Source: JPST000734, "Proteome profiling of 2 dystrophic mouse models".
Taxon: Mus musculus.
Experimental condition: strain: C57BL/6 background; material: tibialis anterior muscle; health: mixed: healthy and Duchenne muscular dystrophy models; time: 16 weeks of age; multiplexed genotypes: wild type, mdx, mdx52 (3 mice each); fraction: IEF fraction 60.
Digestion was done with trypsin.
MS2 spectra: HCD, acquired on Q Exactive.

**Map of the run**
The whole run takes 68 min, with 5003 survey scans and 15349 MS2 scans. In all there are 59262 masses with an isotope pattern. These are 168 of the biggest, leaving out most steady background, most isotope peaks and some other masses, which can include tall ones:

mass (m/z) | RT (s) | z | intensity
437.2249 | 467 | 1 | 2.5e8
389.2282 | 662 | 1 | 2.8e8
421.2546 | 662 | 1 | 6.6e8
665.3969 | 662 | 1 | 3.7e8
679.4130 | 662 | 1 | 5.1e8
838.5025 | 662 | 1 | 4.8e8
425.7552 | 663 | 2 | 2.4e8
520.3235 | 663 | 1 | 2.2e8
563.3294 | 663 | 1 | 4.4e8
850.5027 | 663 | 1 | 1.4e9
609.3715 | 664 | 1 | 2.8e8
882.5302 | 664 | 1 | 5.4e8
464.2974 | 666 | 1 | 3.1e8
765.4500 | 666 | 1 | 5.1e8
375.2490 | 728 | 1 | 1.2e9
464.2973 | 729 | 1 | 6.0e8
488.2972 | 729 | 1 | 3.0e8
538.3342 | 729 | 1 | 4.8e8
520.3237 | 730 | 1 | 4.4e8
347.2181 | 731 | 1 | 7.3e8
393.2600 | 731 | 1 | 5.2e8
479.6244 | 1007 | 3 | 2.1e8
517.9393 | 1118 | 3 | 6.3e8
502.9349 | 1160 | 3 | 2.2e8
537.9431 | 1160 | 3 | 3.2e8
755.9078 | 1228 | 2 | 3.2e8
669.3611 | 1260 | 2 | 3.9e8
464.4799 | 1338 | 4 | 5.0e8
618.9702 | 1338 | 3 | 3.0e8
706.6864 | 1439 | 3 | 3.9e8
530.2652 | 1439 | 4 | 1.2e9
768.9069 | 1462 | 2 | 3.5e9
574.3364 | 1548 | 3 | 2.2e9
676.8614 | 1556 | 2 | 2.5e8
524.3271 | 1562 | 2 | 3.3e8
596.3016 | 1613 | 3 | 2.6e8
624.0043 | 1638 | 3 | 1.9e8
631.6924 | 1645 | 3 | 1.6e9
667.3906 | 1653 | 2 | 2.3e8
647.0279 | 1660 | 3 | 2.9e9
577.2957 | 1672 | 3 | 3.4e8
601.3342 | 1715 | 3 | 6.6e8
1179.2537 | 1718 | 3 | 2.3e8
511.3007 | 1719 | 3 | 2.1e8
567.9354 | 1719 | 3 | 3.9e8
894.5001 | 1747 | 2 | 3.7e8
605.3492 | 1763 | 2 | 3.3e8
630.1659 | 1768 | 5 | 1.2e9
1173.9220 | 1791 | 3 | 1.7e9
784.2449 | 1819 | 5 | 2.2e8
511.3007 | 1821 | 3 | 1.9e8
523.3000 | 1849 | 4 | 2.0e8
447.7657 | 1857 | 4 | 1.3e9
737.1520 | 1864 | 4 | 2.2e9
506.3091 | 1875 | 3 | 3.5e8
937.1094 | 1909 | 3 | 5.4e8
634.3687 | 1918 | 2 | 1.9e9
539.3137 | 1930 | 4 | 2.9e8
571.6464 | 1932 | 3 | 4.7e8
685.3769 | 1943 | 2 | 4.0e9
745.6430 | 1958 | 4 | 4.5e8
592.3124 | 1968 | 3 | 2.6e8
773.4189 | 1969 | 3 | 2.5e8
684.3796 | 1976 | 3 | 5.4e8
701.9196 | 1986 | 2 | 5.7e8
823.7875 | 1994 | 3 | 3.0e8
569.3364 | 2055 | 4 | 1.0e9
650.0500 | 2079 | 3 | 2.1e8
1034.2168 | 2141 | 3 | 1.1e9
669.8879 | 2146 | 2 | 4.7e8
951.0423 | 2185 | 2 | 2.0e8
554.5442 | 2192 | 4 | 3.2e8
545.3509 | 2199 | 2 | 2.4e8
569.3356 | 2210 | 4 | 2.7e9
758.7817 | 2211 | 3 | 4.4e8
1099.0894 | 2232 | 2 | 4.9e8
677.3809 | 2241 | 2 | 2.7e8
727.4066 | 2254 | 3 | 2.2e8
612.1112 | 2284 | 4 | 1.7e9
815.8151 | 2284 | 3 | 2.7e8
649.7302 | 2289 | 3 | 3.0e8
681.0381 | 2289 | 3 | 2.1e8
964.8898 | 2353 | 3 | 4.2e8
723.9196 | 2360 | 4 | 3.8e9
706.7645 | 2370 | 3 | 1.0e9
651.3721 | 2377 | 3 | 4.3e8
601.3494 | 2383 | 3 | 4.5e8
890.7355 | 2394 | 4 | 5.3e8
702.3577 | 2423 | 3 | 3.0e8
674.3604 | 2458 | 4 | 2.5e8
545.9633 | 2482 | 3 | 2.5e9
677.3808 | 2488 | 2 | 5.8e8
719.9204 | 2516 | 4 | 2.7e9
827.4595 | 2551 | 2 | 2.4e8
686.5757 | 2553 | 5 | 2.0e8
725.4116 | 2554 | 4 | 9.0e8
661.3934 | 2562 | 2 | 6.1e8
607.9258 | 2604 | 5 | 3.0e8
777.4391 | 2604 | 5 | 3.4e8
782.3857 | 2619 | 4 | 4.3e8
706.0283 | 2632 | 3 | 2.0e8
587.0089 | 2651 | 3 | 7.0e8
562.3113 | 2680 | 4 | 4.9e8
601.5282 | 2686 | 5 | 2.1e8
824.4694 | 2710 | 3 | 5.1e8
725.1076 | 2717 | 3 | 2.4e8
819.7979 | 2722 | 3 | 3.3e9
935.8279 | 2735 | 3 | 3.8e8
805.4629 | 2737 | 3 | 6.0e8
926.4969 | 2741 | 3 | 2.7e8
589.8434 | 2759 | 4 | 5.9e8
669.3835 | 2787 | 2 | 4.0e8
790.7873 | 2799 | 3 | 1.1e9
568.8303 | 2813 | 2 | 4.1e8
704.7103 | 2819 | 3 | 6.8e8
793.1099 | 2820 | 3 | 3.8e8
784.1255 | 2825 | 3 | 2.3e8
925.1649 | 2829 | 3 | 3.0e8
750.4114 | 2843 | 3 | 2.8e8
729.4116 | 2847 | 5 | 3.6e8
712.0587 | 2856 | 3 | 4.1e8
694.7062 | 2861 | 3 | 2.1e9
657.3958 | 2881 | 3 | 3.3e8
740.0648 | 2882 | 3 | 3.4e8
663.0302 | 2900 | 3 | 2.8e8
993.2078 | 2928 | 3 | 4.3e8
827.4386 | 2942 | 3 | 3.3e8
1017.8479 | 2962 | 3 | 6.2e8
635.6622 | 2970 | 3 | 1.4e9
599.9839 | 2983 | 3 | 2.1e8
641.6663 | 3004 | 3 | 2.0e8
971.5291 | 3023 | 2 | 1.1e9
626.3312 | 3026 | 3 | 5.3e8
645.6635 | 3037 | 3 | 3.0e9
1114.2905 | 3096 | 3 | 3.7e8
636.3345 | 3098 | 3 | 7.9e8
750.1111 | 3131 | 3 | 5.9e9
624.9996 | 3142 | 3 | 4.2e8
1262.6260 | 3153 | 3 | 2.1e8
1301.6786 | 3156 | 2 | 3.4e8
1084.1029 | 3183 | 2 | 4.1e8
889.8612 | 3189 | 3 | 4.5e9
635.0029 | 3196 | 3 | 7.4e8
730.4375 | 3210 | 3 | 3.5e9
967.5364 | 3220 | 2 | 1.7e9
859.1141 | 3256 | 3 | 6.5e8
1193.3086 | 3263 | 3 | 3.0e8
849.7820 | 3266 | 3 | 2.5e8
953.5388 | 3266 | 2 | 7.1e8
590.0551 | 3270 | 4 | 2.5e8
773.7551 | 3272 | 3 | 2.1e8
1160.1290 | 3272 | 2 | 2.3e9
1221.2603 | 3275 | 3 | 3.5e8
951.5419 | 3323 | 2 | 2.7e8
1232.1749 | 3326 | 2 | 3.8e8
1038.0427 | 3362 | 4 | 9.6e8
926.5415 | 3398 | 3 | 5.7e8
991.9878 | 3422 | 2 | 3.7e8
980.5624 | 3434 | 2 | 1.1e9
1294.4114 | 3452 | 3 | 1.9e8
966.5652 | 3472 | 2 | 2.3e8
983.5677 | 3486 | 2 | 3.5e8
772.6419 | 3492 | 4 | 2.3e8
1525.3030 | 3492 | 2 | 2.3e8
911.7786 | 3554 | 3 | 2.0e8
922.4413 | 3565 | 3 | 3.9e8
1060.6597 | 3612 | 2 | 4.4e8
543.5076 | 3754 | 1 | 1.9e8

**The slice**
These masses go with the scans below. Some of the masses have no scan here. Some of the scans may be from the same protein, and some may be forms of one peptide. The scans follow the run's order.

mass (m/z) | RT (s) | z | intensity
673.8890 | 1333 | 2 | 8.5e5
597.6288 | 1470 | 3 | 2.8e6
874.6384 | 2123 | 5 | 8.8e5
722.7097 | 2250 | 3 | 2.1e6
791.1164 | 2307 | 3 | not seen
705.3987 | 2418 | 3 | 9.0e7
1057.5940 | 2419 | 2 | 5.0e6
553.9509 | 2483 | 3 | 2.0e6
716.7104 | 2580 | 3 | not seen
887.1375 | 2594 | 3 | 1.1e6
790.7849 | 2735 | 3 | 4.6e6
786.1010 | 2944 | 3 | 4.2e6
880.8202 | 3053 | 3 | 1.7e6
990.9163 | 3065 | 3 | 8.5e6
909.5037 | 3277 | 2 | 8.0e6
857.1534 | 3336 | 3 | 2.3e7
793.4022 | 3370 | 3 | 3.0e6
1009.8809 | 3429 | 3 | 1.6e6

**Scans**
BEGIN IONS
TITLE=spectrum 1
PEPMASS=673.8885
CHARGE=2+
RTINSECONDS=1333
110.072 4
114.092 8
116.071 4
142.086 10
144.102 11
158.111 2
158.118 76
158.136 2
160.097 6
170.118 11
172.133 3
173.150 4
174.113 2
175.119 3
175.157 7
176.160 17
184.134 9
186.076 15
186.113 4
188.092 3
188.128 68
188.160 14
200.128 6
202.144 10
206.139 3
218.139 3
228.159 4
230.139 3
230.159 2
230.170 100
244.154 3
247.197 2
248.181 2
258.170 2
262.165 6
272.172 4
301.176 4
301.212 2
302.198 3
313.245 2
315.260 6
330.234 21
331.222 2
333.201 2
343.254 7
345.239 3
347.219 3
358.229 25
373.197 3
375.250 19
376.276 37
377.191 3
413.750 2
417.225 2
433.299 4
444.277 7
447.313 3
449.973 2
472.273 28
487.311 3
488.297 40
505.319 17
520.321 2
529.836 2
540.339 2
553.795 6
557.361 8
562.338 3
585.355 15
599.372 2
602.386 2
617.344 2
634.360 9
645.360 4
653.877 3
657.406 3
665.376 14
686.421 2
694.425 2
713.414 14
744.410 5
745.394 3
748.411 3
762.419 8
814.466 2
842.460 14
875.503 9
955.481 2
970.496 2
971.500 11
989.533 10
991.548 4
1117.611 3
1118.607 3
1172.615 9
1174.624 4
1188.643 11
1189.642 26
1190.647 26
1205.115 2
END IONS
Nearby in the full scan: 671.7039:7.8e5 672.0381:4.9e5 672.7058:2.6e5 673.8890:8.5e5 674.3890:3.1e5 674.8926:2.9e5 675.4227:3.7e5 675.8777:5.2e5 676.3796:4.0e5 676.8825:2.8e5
Best hit: [+229.1629]-QNLQEEK[+229.1629] (confidence 0.99)
Interpreted peaks: y1 +K[+229.1629] at 376.276 | y2 +E at 505.319 | y3 +E at 634.360 | y4 +Q at 762.419 | y5 +L at 875.503 | b1 +[+229.1629]-Q at 358.229 | b2 +N at 472.273 | b3 +L at 585.355 | b4 +Q at 713.414 | b5 +E at 842.460 | b6 +E at 971.500 | y2-H2O at 487.311 | y4-H2O at 744.410 | y4-NH3 at 745.394 | y4-NH3^2+ at 373.197 | a1 at 330.234 | a2 at 444.277 | a3 at 557.361 | a5 at 814.466 | prec-NH3^2+ at 665.376 | tag ion at 230.170

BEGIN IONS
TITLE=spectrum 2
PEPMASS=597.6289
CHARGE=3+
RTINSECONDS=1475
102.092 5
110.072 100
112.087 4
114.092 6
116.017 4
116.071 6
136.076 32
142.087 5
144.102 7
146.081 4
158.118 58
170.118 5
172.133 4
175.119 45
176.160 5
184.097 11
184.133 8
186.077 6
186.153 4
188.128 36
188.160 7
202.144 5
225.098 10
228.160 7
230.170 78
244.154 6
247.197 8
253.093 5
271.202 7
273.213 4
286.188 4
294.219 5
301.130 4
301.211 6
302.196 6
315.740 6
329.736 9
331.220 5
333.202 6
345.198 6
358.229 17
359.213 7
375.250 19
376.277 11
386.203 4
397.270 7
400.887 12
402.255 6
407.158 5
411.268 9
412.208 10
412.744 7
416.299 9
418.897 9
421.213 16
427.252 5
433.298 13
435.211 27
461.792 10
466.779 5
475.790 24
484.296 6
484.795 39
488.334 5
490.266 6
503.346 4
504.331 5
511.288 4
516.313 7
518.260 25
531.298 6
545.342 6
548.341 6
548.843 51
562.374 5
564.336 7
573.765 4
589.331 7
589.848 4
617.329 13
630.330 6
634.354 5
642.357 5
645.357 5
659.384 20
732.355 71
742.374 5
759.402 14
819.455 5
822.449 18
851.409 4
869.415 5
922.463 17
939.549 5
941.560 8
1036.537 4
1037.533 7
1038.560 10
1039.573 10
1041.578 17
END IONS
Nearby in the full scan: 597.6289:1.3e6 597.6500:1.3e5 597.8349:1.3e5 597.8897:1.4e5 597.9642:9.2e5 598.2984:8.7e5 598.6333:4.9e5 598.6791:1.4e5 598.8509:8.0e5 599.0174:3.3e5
Best hit: [+229.1629]-QC[+57.0215]VDHYNEIK[+100.0160]R (confidence 0.85) / none of these (confidence 0.15)
Interpreted peaks: y1 +R at 175.119 | y3 +IK[+100.0160] at 516.313 | y4 +E at 645.357 | y5 +N at 759.402 | y6 +Y at 922.463 | b1 +[+229.1629]-Q at 358.229 | b2 +C[+57.0215] at 518.260 | b3 +V at 617.329 | b4 +D at 732.355 | b5 +H at 869.415 | b5^2+ at 435.211 | b7^2+ +YN at 573.765 | y2-NH3 at 386.203 | y5-NH3 at 742.374 | b5-H2O at 851.409 | a2 at 490.266 | a3 at 589.331 | internal YNE at 407.158 | imm(H) at 110.072 | imm(R-NH3) at 112.087 | imm(Y) at 136.076 | tag ion at 230.170

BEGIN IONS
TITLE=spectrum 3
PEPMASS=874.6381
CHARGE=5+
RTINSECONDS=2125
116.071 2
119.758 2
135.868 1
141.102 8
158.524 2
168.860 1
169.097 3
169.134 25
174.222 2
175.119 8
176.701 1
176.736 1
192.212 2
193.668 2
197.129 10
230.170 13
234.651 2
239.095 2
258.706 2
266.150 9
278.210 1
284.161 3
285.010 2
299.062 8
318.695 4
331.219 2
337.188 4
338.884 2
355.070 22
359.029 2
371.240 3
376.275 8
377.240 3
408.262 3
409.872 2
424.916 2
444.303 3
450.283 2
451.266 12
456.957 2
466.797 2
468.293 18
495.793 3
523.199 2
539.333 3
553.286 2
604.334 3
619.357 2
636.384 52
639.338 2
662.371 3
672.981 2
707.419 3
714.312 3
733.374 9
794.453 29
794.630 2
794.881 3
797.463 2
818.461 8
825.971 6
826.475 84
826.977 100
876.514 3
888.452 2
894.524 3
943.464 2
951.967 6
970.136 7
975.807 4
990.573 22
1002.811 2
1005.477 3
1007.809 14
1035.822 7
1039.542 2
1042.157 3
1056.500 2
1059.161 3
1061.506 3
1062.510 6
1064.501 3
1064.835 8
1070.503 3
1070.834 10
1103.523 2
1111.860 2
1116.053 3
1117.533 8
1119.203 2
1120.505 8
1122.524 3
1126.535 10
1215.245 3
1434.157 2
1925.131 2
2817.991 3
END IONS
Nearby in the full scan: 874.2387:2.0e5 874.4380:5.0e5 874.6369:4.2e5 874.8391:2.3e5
Best hit: [+229.1629]-TLC[+57.0215]EEEDEGHIRP[+15.9949]QQAAARPSSAEDTSPAPVSAPAPPVR (confidence 0.10) / [+229.1629]-TLC[+57.0215]EEEDEGHIRPQQAAARPSSAEDTSP[+15.9949]APVSAPAPPVR (confidence 0.10) / [+229.1629]-TLC[+57.0215]EEEDEGHIRPQQAAARP[+15.9949]SSAEDTSPAPVSAPAPPVR (confidence 0.10) / none of these (confidence 0.70)
Interpreted peaks (top candidate): y1 +R at 175.119 | y3 +PV at 371.240 | y4 +P at 468.293 | y4^2+ at 234.651 | y5 +A at 539.333 | y6 +P at 636.384 | y6^2+ at 318.695 | y7 +A at 707.419 | y8 +S at 794.453 | y10 +PV at 990.573 | y10^2+ at 495.793 | b1 +[+229.1629]-T at 331.219 | b2 +L at 444.303 | b3 +C[+57.0215] at 604.334 | b4 +E at 733.374 | b24^3+ at 970.136 | b26^3+ +DT at 1042.157 | b28^3+ +SP at 1103.523 | y4-H2O at 450.283 | y4-NH3 at 451.266 | y6-NH3 at 619.357 | internal PAP at 266.150 | internal PVS at 284.161 | internal APAP at 337.188 | tag ion at 230.170

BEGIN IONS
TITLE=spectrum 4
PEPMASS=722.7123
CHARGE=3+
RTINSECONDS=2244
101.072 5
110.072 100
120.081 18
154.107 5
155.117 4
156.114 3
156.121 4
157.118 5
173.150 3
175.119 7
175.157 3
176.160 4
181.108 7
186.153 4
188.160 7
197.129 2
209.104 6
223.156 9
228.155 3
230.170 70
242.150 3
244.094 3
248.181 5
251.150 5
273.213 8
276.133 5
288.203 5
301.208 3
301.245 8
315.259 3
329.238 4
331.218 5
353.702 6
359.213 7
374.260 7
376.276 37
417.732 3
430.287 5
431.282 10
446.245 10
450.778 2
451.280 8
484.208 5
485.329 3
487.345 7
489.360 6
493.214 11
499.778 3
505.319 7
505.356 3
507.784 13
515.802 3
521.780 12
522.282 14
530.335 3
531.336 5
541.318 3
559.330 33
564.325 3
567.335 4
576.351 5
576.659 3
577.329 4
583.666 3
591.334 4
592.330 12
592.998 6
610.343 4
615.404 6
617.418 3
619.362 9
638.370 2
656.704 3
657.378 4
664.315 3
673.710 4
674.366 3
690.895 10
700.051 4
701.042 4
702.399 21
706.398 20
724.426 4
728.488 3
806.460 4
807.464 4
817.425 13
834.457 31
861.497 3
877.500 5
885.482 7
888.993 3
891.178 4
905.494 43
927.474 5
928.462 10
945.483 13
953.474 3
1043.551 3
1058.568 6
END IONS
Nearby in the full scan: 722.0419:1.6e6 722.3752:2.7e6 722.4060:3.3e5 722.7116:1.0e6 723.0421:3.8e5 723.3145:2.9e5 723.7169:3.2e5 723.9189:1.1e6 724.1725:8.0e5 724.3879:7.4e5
Best hit: [+229.1629]-ESLFQAHIQDM[+15.9949]NEK[+229.1629] via the M+2 peak (confidence 0.99)
Interpreted peaks: y1 +K[+229.1629] at 376.276 | y2 +E at 505.319 | y3 +N at 619.362 | b1 +[+229.1629]-E at 359.213 | b2 +S at 446.245 | b3 +L at 559.330 | b4 +F at 706.398 | b5 +Q at 834.457 | b6 +A at 905.494 | b7^2+ +H at 521.780 | y4-CH4SO at 702.399 | y6-CH4SO at 945.483 | y7-CH4SO at 1058.568 | b3-H2O at 541.318 | b5-NH3 at 817.425 | a1 at 331.218 | a3 at 531.336 | a5 at 806.460 | a6 at 877.500 | internal AH-CO at 181.108 | internal AH at 209.104 | internal HI-CO at 223.156 | internal IQ at 242.150 | internal QD at 244.094 | internal HI at 251.150 | internal FQ at 276.133 | imm(Q) at 101.072 | imm(H) at 110.072 | imm(F) at 120.081 | tag ion at 230.170 | b7^2+ 13C at 522.282 | a5 13C at 807.464

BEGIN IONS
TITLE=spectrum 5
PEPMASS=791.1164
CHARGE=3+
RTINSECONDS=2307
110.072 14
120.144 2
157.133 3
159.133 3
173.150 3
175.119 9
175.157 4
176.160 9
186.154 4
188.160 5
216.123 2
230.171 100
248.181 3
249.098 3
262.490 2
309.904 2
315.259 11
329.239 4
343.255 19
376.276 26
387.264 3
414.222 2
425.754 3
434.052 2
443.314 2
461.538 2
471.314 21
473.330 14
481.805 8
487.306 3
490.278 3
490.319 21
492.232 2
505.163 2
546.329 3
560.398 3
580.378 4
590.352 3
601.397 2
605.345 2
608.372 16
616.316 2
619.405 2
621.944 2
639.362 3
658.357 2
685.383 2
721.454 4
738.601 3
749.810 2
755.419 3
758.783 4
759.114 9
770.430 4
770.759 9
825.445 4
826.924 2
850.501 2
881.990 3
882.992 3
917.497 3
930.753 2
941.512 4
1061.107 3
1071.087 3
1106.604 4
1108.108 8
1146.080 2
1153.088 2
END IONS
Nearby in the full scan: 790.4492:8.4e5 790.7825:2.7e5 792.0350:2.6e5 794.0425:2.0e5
Best hit: [+229.1629]-LQHLEELGEEK[+229.1629]DNK[+229.1629] via the M+2 peak (confidence 0.99)
Interpreted peaks: y1 +K[+229.1629] at 376.276 | y2 +N at 490.319 | y3 +D at 605.345 | y4^2+ +K[+229.1629] at 481.805 | y5^2+ +E at 546.329 | y7^2+ +GE at 639.362 | b1 +[+229.1629]-L at 343.255 | b2 +Q at 471.314 | b3 +H at 608.372 | b4 +L at 721.454 | b5 +E at 850.501 | b5^2+ at 425.754 | b6^2+ +E at 490.278 | b11^2+ at 882.992 | y12-NH3^2+ at 941.512 | a1 at 315.259 | a2 at 443.314 | a3 at 580.378 | imm(H) at 110.072 | tag ion at 230.171

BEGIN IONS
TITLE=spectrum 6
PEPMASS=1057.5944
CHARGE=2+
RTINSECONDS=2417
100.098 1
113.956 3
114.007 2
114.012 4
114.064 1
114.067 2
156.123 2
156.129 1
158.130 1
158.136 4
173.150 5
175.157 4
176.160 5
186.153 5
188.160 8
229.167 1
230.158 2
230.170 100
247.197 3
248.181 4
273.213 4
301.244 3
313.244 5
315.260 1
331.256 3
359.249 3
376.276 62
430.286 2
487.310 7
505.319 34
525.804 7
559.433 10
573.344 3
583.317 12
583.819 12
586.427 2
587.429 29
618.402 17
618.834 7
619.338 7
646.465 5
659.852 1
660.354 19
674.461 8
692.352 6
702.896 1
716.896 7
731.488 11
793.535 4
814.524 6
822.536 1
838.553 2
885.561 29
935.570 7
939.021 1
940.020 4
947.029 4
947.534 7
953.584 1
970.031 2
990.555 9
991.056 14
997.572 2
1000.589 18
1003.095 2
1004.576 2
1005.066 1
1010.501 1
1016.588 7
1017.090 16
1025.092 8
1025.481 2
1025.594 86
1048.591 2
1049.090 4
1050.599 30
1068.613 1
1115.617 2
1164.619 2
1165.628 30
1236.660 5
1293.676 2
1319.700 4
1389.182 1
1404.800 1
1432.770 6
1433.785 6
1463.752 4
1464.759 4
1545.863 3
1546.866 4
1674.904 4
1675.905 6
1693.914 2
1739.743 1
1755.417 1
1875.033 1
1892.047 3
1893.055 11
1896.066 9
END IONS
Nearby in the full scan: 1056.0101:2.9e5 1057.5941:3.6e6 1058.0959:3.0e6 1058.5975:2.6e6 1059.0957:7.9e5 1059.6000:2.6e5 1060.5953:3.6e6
Best hit: [+229.1629]-K[+229.1629]SFNDDAM[+15.9949]LIEK[+229.1629] (confidence 0.99)
Interpreted peaks: y1 +K[+229.1629] at 376.276 | y2 +E at 505.319 | y3 +I at 618.402 | y4 +L at 731.488 | b1 +[+229.1629]-K[+229.1629] at 587.429 | b2 +S at 674.461 | b4 +FN at 935.570 | b5 +D at 1050.599 | b6 +D at 1165.628 | b6^2+ at 583.317 | b7 +A at 1236.660 | b7^2+ at 618.834 | b8^2+ +M[+15.9949] at 692.352 | y1-NH3 at 359.249 | y2-H2O at 487.310 | y5-CH4SO at 814.524 | y6-CH4SO at 885.561 | y7-CH4SO at 1000.589 | y8-CH4SO at 1115.617 | y11-CH4SO at 1463.752 | b8-CH4SO at 1319.700 | b10-CH4SO at 1545.863 | b11-CH4SO at 1674.904 | a1 at 559.433 | a2 at 646.465 | a3 at 793.535 | prec-CH4SO^2+ at 1025.594 | prec-H2O^2+ at 1048.591 | tag ion at 230.170 | b6^2+ 13C at 583.819 | b7^2+ 13C at 619.338 | prec-H2O^2+ 13C at 1049.090 | y11-CH4SO 13C at 1464.759 | b10-CH4SO 13C at 1546.866 | b11-CH4SO 13C at 1675.905

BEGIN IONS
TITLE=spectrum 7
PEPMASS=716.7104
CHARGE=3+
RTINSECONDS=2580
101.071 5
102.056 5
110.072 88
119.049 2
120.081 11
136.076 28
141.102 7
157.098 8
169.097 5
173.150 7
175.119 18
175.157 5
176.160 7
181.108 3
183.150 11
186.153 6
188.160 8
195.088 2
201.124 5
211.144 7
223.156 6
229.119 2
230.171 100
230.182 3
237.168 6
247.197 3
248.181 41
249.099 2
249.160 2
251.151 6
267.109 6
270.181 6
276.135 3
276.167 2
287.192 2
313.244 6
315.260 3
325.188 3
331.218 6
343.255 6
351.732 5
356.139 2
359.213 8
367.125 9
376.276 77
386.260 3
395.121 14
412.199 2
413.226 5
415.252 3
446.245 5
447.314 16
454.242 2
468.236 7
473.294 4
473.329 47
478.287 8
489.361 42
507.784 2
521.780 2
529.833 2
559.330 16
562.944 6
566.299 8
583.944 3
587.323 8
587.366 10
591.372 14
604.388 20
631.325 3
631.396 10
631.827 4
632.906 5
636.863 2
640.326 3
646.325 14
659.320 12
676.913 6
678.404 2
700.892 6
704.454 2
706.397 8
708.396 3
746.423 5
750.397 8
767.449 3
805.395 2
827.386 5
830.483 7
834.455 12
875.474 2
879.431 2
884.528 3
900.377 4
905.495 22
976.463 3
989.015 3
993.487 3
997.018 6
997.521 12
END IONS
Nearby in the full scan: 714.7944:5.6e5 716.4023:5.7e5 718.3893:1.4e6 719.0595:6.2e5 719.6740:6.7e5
Best hit: [+229.1629]-ESLFQAHIQDMNEK[+229.1629] (confidence 0.99)
Interpreted peaks: y1 +K[+229.1629] at 376.276 | y4 +MNE at 750.397 | y6 +QD at 993.487 | b1 +[+229.1629]-E at 359.213 | b2 +S at 446.245 | b3 +L at 559.330 | b4 +F at 706.397 | b5 +Q at 834.455 | b6 +A at 905.495 | b7^2+ +H at 521.780 | y6-NH3 at 976.463 | a1 at 331.218 | a4 at 678.404 | imm(Q) at 101.071 | imm(E) at 102.056 | imm(H) at 110.072 | imm(F) at 120.081 | tag ion at 230.171

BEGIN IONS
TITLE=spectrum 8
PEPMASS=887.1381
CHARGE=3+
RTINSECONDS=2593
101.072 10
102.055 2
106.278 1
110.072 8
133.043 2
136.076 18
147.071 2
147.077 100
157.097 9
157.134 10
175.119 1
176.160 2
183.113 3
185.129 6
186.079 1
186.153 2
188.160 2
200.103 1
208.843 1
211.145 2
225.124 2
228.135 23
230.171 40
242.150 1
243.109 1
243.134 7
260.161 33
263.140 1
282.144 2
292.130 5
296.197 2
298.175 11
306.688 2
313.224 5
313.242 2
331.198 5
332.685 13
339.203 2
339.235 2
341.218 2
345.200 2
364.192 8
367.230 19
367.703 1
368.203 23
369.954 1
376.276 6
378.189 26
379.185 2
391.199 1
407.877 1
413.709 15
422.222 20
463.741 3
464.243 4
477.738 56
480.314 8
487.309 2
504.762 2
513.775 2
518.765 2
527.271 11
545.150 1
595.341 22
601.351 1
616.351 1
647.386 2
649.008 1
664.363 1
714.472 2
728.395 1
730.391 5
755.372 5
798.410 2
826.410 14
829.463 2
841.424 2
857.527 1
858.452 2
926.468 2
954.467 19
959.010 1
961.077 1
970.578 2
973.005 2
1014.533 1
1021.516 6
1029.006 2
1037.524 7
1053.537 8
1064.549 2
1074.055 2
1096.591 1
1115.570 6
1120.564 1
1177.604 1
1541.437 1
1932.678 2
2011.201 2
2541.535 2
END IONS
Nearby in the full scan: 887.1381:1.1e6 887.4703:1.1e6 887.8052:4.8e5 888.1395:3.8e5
Best hit: [+229.1629]-HIDC[+57.0215]AQVYQNEK[+229.1629]EVGVALQ (confidence 0.99)
Interpreted peaks: y1 +Q at 147.077 | y2 +L at 260.161 | y3 +A at 331.198 | y9^2+ at 601.351 | b1 +[+229.1629]-H at 367.230 | b2 +I at 480.314 | b3 +D at 595.341 | b3^2+ at 298.175 | b4 +C[+57.0215] at 755.372 | b4^2+ at 378.189 | b5 +A at 826.410 | b5^2+ at 413.709 | b6 +Q at 954.467 | b6^2+ at 477.738 | b7 +V at 1053.537 | b7^2+ at 527.271 | b12^2+ at 973.005 | b13^2+ +E at 1037.524 | b15^2+ +VG at 1115.570 | y2-H2O at 242.150 | y2-NH3 at 243.134 | b13-NH3^2+ at 1029.006 | a1 at 339.235 | a5 at 798.410 | a6 at 926.468 | internal VG at 157.097 | internal AL-CO at 157.134 | internal AL at 185.129 | internal AQ at 200.103 | internal QV at 228.135 | internal QN at 243.109 | internal VY at 263.140 | internal YQ at 292.130 | internal GVAL at 341.218 | internal QVY at 391.199 | internal EK[+229.1629] at 487.309 | internal EK[+229.1629]E at 616.351 | internal NEK[+229.1629]E at 730.391 | imm(Q) at 101.072 | imm(E) at 102.055 | imm(H) at 110.072 | imm(C(cam)) at 133.043 | imm(Y) at 136.076 | tag ion at 230.171

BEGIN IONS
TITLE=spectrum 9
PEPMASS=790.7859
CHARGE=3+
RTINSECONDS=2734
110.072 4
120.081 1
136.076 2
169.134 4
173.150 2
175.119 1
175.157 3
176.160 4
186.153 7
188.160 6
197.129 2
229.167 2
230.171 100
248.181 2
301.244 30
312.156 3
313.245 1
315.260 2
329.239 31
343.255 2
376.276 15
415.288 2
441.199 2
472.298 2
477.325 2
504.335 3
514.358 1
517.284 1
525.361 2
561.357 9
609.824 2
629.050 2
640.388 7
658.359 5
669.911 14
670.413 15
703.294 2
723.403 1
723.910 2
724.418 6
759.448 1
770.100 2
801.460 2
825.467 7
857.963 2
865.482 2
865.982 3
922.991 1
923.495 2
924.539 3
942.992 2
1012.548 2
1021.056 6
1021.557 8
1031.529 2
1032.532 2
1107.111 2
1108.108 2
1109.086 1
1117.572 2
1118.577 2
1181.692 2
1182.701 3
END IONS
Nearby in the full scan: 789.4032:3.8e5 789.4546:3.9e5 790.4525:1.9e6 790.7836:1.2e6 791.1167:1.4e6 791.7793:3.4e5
Best hit: [+229.1629]-VPVDEFDGK[+229.1629]VTYGQK[+229.1629] via the M+1 peak (confidence 0.99)
Interpreted peaks: y1 +K[+229.1629] at 376.276 | y2 +Q at 504.335 | y3 +G at 561.357 | y4 +Y at 724.418 | y5 +T at 825.467 | y6 +V at 924.539 | y8^2+ +GK[+229.1629] at 669.911 | y11^2+ +EFD at 865.482 | y12^2+ +D at 922.991 | y14^2+ +PV at 1021.056 | b1 +[+229.1629]-V at 329.239 | b3 +PV at 525.361 | b4 +D at 640.388 | b7 +EFD at 1031.529 | b9^2+ +GK[+229.1629] at 723.403 | y14-NH3^2+ at 1012.548 | a1 at 301.244 | internal PVD at 312.156 | internal PVDE at 441.199 | internal GK[+229.1629]V at 514.358 | internal PVDEFD at 703.294 | imm(F) at 120.081 | imm(Y) at 136.076 | tag ion at 230.171 | y8^2+ 13C at 670.413 | b9^2+ 13C at 723.910 | y11^2+ 13C at 865.982 | y12^2+ 13C at 923.495 | y14^2+ 13C at 1021.557 | b7 13C at 1032.532

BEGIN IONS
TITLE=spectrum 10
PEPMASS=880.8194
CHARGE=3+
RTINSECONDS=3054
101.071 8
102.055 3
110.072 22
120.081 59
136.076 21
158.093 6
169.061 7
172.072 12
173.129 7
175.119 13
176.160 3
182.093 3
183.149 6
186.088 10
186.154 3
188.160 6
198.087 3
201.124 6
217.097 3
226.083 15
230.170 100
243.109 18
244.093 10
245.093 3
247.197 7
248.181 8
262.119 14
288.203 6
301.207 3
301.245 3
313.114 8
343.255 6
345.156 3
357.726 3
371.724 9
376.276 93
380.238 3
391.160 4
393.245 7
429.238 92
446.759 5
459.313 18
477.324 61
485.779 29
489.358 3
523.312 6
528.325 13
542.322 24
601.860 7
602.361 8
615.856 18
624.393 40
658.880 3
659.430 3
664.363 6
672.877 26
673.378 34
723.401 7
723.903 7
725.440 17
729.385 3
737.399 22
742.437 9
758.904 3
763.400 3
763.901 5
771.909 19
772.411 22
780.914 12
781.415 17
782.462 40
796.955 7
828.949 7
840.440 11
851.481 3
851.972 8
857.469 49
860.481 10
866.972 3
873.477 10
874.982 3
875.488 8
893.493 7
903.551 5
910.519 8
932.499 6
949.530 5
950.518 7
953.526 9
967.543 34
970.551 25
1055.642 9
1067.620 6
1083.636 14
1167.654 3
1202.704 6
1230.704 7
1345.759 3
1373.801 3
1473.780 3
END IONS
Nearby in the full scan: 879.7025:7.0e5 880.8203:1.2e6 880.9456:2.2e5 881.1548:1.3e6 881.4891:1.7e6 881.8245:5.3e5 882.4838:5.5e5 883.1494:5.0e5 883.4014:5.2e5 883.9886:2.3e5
Best hit: [+229.1629]-IRNEDLIFNESLGQGTFTK[+229.1629] (confidence 0.99)
Interpreted peaks: y1 +K[+229.1629] at 376.276 | y2 +T at 477.324 | y3 +F at 624.393 | y4 +T at 725.440 | y5 +G at 782.462 | y6 +Q at 910.519 | y7 +G at 967.543 | y9 +SL at 1167.654 | b1 +[+229.1629]-I at 343.255 | b4 +RNE at 742.437 | b4^2+ at 371.724 | b5 +D at 857.469 | b5^2+ at 429.238 | b6 +L at 970.551 | b6^2+ at 485.779 | b7 +I at 1083.636 | b7^2+ at 542.322 | b8 +F at 1230.704 | b8^2+ at 615.856 | b9^2+ +N at 672.877 | b10 +E at 1473.780 | b10^2+ at 737.399 | b11^2+ +S at 780.914 | y2-H2O at 459.313 | y6-NH3 at 893.493 | y6-H2O^2+ at 446.759 | y7-H2O at 949.530 | y7-NH3 at 950.518 | b5-NH3 at 840.440 | b6-NH3 at 953.526 | b9-NH3^2+ at 664.363 | b11-H2O^2+ at 771.909 | b12-NH3^2+ at 828.949 | a7 at 1055.642 | a8 at 1202.704 | internal GQ-CO at 158.093 | internal SL-CO at 173.129 | internal GQ at 186.088 | internal SL at 201.124 | internal NE-H2O at 226.083 | internal GQG at 243.109 | internal NE at 244.093 | internal FN at 262.119 | internal FNE at 391.160 | imm(Q) at 101.071 | imm(E) at 102.055 | imm(F) at 120.081 | tag ion at 230.170 | b9^2+ 13C at 673.378 | b11-H2O^2+ 13C at 772.411 | b11^2+ 13C at 781.415

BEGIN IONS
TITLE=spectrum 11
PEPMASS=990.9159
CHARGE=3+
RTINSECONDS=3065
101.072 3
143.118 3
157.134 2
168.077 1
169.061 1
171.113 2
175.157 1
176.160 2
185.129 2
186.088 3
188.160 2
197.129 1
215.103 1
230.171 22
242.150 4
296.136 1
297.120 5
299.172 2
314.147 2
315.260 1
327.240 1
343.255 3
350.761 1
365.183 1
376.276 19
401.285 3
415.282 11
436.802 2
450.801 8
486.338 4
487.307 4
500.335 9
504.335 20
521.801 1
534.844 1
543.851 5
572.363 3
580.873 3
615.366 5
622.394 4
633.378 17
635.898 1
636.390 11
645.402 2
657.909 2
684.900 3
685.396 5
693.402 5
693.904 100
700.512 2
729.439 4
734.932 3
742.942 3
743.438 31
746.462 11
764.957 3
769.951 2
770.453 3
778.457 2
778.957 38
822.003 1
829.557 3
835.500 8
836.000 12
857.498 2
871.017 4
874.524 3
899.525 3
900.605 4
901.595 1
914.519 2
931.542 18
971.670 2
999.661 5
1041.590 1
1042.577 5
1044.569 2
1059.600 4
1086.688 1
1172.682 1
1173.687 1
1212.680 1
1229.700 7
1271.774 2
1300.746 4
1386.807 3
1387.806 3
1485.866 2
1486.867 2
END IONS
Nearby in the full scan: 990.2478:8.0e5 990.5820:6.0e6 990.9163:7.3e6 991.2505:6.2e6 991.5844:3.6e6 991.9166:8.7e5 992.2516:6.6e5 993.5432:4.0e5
Best hit: [+229.1629]-LK[+229.1629]EAVSGQDVALAGLQGQLEQK[+229.1629] via the M+1 peak (confidence 0.99)
Interpreted peaks: y1 +K[+229.1629] at 376.276 | y2 +Q at 504.335 | y3 +E at 633.378 | y4 +L at 746.462 | y5 +Q at 874.524 | y6 +G at 931.542 | y7 +Q at 1059.600 | y8 +L at 1172.682 | y9 +G at 1229.700 | y10 +A at 1300.746 | y12^2+ +AL at 742.942 | b1 +[+229.1629]-L at 343.255 | b2 +K[+229.1629] at 700.512 | b2^2+ at 350.761 | b3 +E at 829.557 | b3^2+ at 415.282 | b4^2+ +A at 450.801 | b5 +V at 999.661 | b5^2+ at 500.335 | b6 +S at 1086.688 | b6^2+ at 543.851 | b7^2+ +G at 572.363 | b8 +Q at 1271.774 | b8^2+ at 636.390 | b9 +D at 1386.807 | b9^2+ at 693.904 | b10 +V at 1485.866 | b10^2+ at 743.438 | b11^2+ +A at 778.957 | b12^2+ +L at 835.500 | b13^2+ +A at 871.017 | b14^2+ +G at 899.525 | y2-NH3 at 487.307 | y3-H2O at 615.366 | y4-NH3 at 729.439 | y5-NH3 at 857.498 | y6-NH3 at 914.519 | y7-H2O at 1041.590 | y7-NH3 at 1042.577 | y9-NH3 at 1212.680 | b6-H2O^2+ at 534.844 | b9-H2O^2+ at 684.900 | b9-NH3^2+ at 685.396 | b10-NH3^2+ at 734.932 | b11-H2O^2+ at 769.951 | a1 at 315.260 | a5 at 971.670 | internal AV-CO at 143.118 | internal AL-CO at 157.134 | internal AV at 171.113 | internal AL at 185.129 | internal GQ at 186.088 | internal DV at 215.103 | internal LQ at 242.150 | internal GLQ at 299.172 | internal QGQ at 314.147 | imm(Q) at 101.072 | tag ion at 230.171 | b11-H2O^2+ 13C at 770.453 | b12^2+ 13C at 836.000 | y8 13C at 1173.687 | b9 13C at 1387.806 | b10 13C at 1486.867

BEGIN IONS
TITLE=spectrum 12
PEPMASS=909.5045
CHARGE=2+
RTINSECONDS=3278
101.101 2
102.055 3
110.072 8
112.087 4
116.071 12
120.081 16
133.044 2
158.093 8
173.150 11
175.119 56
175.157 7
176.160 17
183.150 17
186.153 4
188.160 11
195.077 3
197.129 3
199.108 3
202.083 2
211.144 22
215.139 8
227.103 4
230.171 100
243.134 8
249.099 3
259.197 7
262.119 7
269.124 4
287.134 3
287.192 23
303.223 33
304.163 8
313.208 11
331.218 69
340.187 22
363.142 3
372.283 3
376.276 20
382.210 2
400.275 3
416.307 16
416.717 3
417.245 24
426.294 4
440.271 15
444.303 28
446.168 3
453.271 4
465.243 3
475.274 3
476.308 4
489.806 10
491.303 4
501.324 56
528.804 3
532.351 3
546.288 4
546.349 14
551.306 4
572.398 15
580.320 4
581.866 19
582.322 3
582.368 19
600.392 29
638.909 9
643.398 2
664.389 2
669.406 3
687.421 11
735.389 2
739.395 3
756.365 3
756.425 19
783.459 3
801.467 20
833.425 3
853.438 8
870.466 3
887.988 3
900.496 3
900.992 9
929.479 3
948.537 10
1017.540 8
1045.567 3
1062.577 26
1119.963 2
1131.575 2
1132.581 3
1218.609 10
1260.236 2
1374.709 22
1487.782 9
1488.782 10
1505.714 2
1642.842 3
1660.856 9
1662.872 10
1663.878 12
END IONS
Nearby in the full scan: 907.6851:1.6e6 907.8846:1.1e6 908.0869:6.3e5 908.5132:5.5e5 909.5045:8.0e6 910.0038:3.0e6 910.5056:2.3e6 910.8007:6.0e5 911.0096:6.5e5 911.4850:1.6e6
Best hit: [+229.1629]-TIGVSNFNPLQ[+0.9840]IER (confidence 0.99)
Interpreted peaks: y1 +R at 175.119 | y2 +E at 304.163 | y3 +I at 417.245 | y4 +Q[+0.9840] at 546.288 | y6 +PL at 756.425 | y7 +N at 870.466 | y8 +F at 1017.540 | y9 +N at 1131.575 | y10 +S at 1218.609 | y12 +GV at 1374.709 | y13 +I at 1487.782 | b1 +[+229.1629]-T at 331.218 | b2 +I at 444.303 | b3 +G at 501.324 | b4 +V at 600.392 | b5 +S at 687.421 | b6 +N at 801.467 | b7 +F at 948.537 | b8 +N at 1062.577 | y1-NH3 at 158.093 | y2-NH3 at 287.134 | y6-NH3 at 739.395 | y7-NH3 at 853.438 | y13-H2O^2+ at 735.389 | b2-H2O at 426.294 | b5-H2O at 669.406 | b6-H2O at 783.459 | a1 at 303.223 | a2 at 416.307 | a4 at 572.398 | prec-H2O^2+ at 900.496 | prec-NH3^2+ at 900.992 | internal PL-CO at 183.150 | internal SN at 202.083 | internal PL at 211.144 | internal LQ[+0.9840]-CO at 215.139 | internal LQ[+0.9840] at 243.134 | internal NF at 262.119 | internal PLQ[+0.9840] at 340.187 | internal PLQ[+0.9840]I at 453.271 | imm(E) at 102.055 | imm(R-NH3) at 112.087 | imm(F) at 120.081 | tag ion at 230.171 | y9 13C at 1132.581 | y13 13C at 1488.782

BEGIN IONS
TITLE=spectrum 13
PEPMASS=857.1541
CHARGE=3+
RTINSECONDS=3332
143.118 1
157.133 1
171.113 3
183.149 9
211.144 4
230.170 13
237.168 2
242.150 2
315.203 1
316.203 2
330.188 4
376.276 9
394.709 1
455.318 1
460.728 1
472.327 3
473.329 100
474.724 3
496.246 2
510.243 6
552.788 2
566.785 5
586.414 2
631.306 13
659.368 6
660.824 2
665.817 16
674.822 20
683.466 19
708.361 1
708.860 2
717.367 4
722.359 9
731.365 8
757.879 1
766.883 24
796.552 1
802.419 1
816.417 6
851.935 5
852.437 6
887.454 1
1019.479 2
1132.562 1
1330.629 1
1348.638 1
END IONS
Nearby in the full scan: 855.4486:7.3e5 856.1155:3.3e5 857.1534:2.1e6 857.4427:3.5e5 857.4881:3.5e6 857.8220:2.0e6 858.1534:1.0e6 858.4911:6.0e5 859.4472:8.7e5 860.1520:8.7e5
Best hit: [+229.1629]-RGTDEC[+57.0215]AIESIAVAAIPIPK[+229.1629] (confidence 0.99)
Interpreted peaks: y1 +K[+229.1629] at 376.276 | y2 +P at 473.329 | y2^2+ at 237.168 | y3 +I at 586.414 | y4 +P at 683.466 | y5 +I at 796.552 | b4 at 659.368 | b4^2+ at 330.188 | b5^2+ +E at 394.709 | b6^2+ +C[+57.0215] at 474.724 | b7 +A at 1019.479 | b7^2+ at 510.243 | b8 +I at 1132.562 | b8^2+ at 566.785 | b9^2+ +E at 631.306 | b10 +S at 1348.638 | b10^2+ at 674.822 | b11^2+ +I at 731.365 | b12^2+ +A at 766.883 | b13^2+ +V at 816.417 | b14^2+ +A at 851.935 | b15^2+ +A at 887.454 | y2-H2O at 455.318 | b10-H2O at 1330.629 | b10-H2O^2+ at 665.817 | b11-H2O^2+ at 722.359 | b12-H2O^2+ at 757.879 | internal AV-CO at 143.118 | internal AV at 171.113 | internal IP-CO at 183.149 | internal IP at 211.144 | internal AVA at 242.150 | tag ion at 230.170 | b14^2+ 13C at 852.437

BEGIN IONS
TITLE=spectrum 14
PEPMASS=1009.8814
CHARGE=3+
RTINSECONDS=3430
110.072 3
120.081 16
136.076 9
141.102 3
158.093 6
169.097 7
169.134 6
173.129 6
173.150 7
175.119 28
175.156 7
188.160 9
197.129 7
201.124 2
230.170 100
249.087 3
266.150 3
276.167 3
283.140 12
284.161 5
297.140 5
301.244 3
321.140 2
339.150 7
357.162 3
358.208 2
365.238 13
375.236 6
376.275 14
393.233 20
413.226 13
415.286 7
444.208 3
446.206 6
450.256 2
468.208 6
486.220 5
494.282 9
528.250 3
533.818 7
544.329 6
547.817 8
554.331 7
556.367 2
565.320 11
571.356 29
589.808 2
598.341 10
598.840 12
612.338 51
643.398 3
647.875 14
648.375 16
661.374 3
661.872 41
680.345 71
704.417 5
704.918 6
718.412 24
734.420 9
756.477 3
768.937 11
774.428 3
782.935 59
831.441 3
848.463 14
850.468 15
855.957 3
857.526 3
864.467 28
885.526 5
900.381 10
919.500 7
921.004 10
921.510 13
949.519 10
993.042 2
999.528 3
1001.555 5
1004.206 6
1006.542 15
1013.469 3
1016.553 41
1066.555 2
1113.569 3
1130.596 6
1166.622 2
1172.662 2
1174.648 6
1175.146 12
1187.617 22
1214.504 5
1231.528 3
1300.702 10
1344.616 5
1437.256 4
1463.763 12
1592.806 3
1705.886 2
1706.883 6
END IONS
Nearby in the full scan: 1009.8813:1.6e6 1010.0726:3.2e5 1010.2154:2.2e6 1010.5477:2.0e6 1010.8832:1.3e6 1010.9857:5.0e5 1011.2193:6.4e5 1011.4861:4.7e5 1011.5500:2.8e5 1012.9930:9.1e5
Best hit: [+229.1629]-YTADGK[+229.1629]EVLEYLGNPANYPVSIR (confidence 0.99)
Interpreted peaks: y1 +R at 175.119 | y3 +SI at 375.236 | y5 +PV at 571.356 | y6 +Y at 734.420 | y7 +N at 848.463 | y8 +A at 919.500 | y9 +P at 1016.553 | y10 +N at 1130.596 | y11 +G at 1187.617 | y12 +L at 1300.702 | y13 +Y at 1463.763 | y14 +E at 1592.806 | y15 +L at 1705.886 | y19^2+ at 1174.648 | b1 +[+229.1629]-Y at 393.233 | b2 +T at 494.282 | b3 +A at 565.320 | b4 +D at 680.345 | b6^2+ +GK[+229.1629] at 547.817 | b7^2+ +E at 612.338 | b8^2+ +V at 661.872 | b9^2+ +L at 718.412 | b10^2+ +E at 782.935 | b11^2+ +Y at 864.467 | b12^2+ +L at 921.004 | b13^2+ +G at 949.519 | b14^2+ +N at 1006.542 | y1-NH3 at 158.093 | y3-NH3 at 358.208 | y5-NH3 at 554.331 | y7-NH3 at 831.441 | y9-NH3 at 999.528 | y10-NH3 at 1113.569 | b10-NH3^2+ at 774.428 | b11-NH3^2+ at 855.957 | a1 at 365.238 | prec-NH3^3+ at 1004.206 | internal PA-CO at 141.102 | internal PA at 169.097 | internal PV-CO at 169.134 | internal SI-CO at 173.129 | internal PV at 197.129 | internal SI at 201.124 | internal PVS-H2O at 266.150 | internal NPA at 283.140 | internal PVS at 284.161 | internal GK[+229.1629] at 415.286 | internal PANY at 446.206 | internal GK[+229.1629]E at 544.329 | internal GK[+229.1629]EV at 643.398 | imm(Y) at 136.076 | tag ion at 230.170 | b12^2+ 13C at 921.510 | y19^2+ 13C at 1175.146

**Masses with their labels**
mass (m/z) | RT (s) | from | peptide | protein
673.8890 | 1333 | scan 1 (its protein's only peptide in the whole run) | [+229.1629]-QNLQEEK[+229.1629] | Faf2 (rests on one peptide)
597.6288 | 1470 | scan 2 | [+229.1629]-QC[+57.0215]VDHYNEIK[+100.0160]R | Ndufa10
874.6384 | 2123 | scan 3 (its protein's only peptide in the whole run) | [+229.1629]-TLC[+57.0215]EEEDEGHIRP[+15.9949]QQAAARPSSAEDTSPAPVSAPAPPVR (only a guess) | Ehbp1l1, if the peptide is right (rests on one peptide)
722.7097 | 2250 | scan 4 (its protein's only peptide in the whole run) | [+229.1629]-ESLFQAHIQDM[+15.9949]NEK[+229.1629] via the M+2 peak | Golga4 (rests on one peptide)
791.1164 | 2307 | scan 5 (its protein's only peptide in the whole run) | [+229.1629]-LQHLEELGEEK[+229.1629]DNK[+229.1629] via the M+2 peak | Golga4 (rests on one peptide)
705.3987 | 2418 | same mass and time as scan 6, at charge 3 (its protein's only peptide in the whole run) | [+229.1629]-K[+229.1629]SFNDDAM[+15.9949]LIEK[+229.1629] | Mccc1 (rests on one peptide)
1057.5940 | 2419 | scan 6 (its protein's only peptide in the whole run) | [+229.1629]-K[+229.1629]SFNDDAM[+15.9949]LIEK[+229.1629] | Mccc1 (rests on one peptide)
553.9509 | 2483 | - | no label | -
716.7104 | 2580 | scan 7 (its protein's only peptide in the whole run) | [+229.1629]-ESLFQAHIQDMNEK[+229.1629] | Golga4 (rests on one peptide)
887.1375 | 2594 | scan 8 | [+229.1629]-HIDC[+57.0215]AQVYQNEK[+229.1629]EVGVALQ | Akr1b1
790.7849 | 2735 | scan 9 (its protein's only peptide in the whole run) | [+229.1629]-VPVDEFDGK[+229.1629]VTYGQK[+229.1629] via the M+1 peak | Ddx1 (rests on one peptide)
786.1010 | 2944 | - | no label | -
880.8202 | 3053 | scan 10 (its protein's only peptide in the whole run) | [+229.1629]-IRNEDLIFNESLGQGTFTK[+229.1629] | Jak2 (rests on one peptide)
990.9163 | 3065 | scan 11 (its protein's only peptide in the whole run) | [+229.1629]-LK[+229.1629]EAVSGQDVALAGLQGQLEQK[+229.1629] via the M+1 peak | Golga4 (rests on one peptide)
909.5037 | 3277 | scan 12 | [+229.1629]-TIGVSNFNPLQ[+0.9840]IER | Akr1b1
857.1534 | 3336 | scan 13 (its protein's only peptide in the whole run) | [+229.1629]-RGTDEC[+57.0215]AIESIAVAAIPIPK[+229.1629] | Ctsc (rests on one peptide)
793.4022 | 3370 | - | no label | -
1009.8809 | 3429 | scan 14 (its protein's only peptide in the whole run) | [+229.1629]-YTADGK[+229.1629]EVLEYLGNPANYPVSIR | Trappc4 (rests on one peptide)

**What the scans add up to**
- Scans 4, 5, 7 and 11: 3 peptides of Golgin subfamily A member 4 (Golga4, Q91VW5). These scans cover residues 681-694, 1112-1133 and 1581-1594 of its 2238 residues.
- Scans 8 and 12: 2 peptides of Aldo-keto reductase family 1 member B1 (Akr1b1, P45376). These scans cover residues 42-60 and 156-169 of its 316 residues.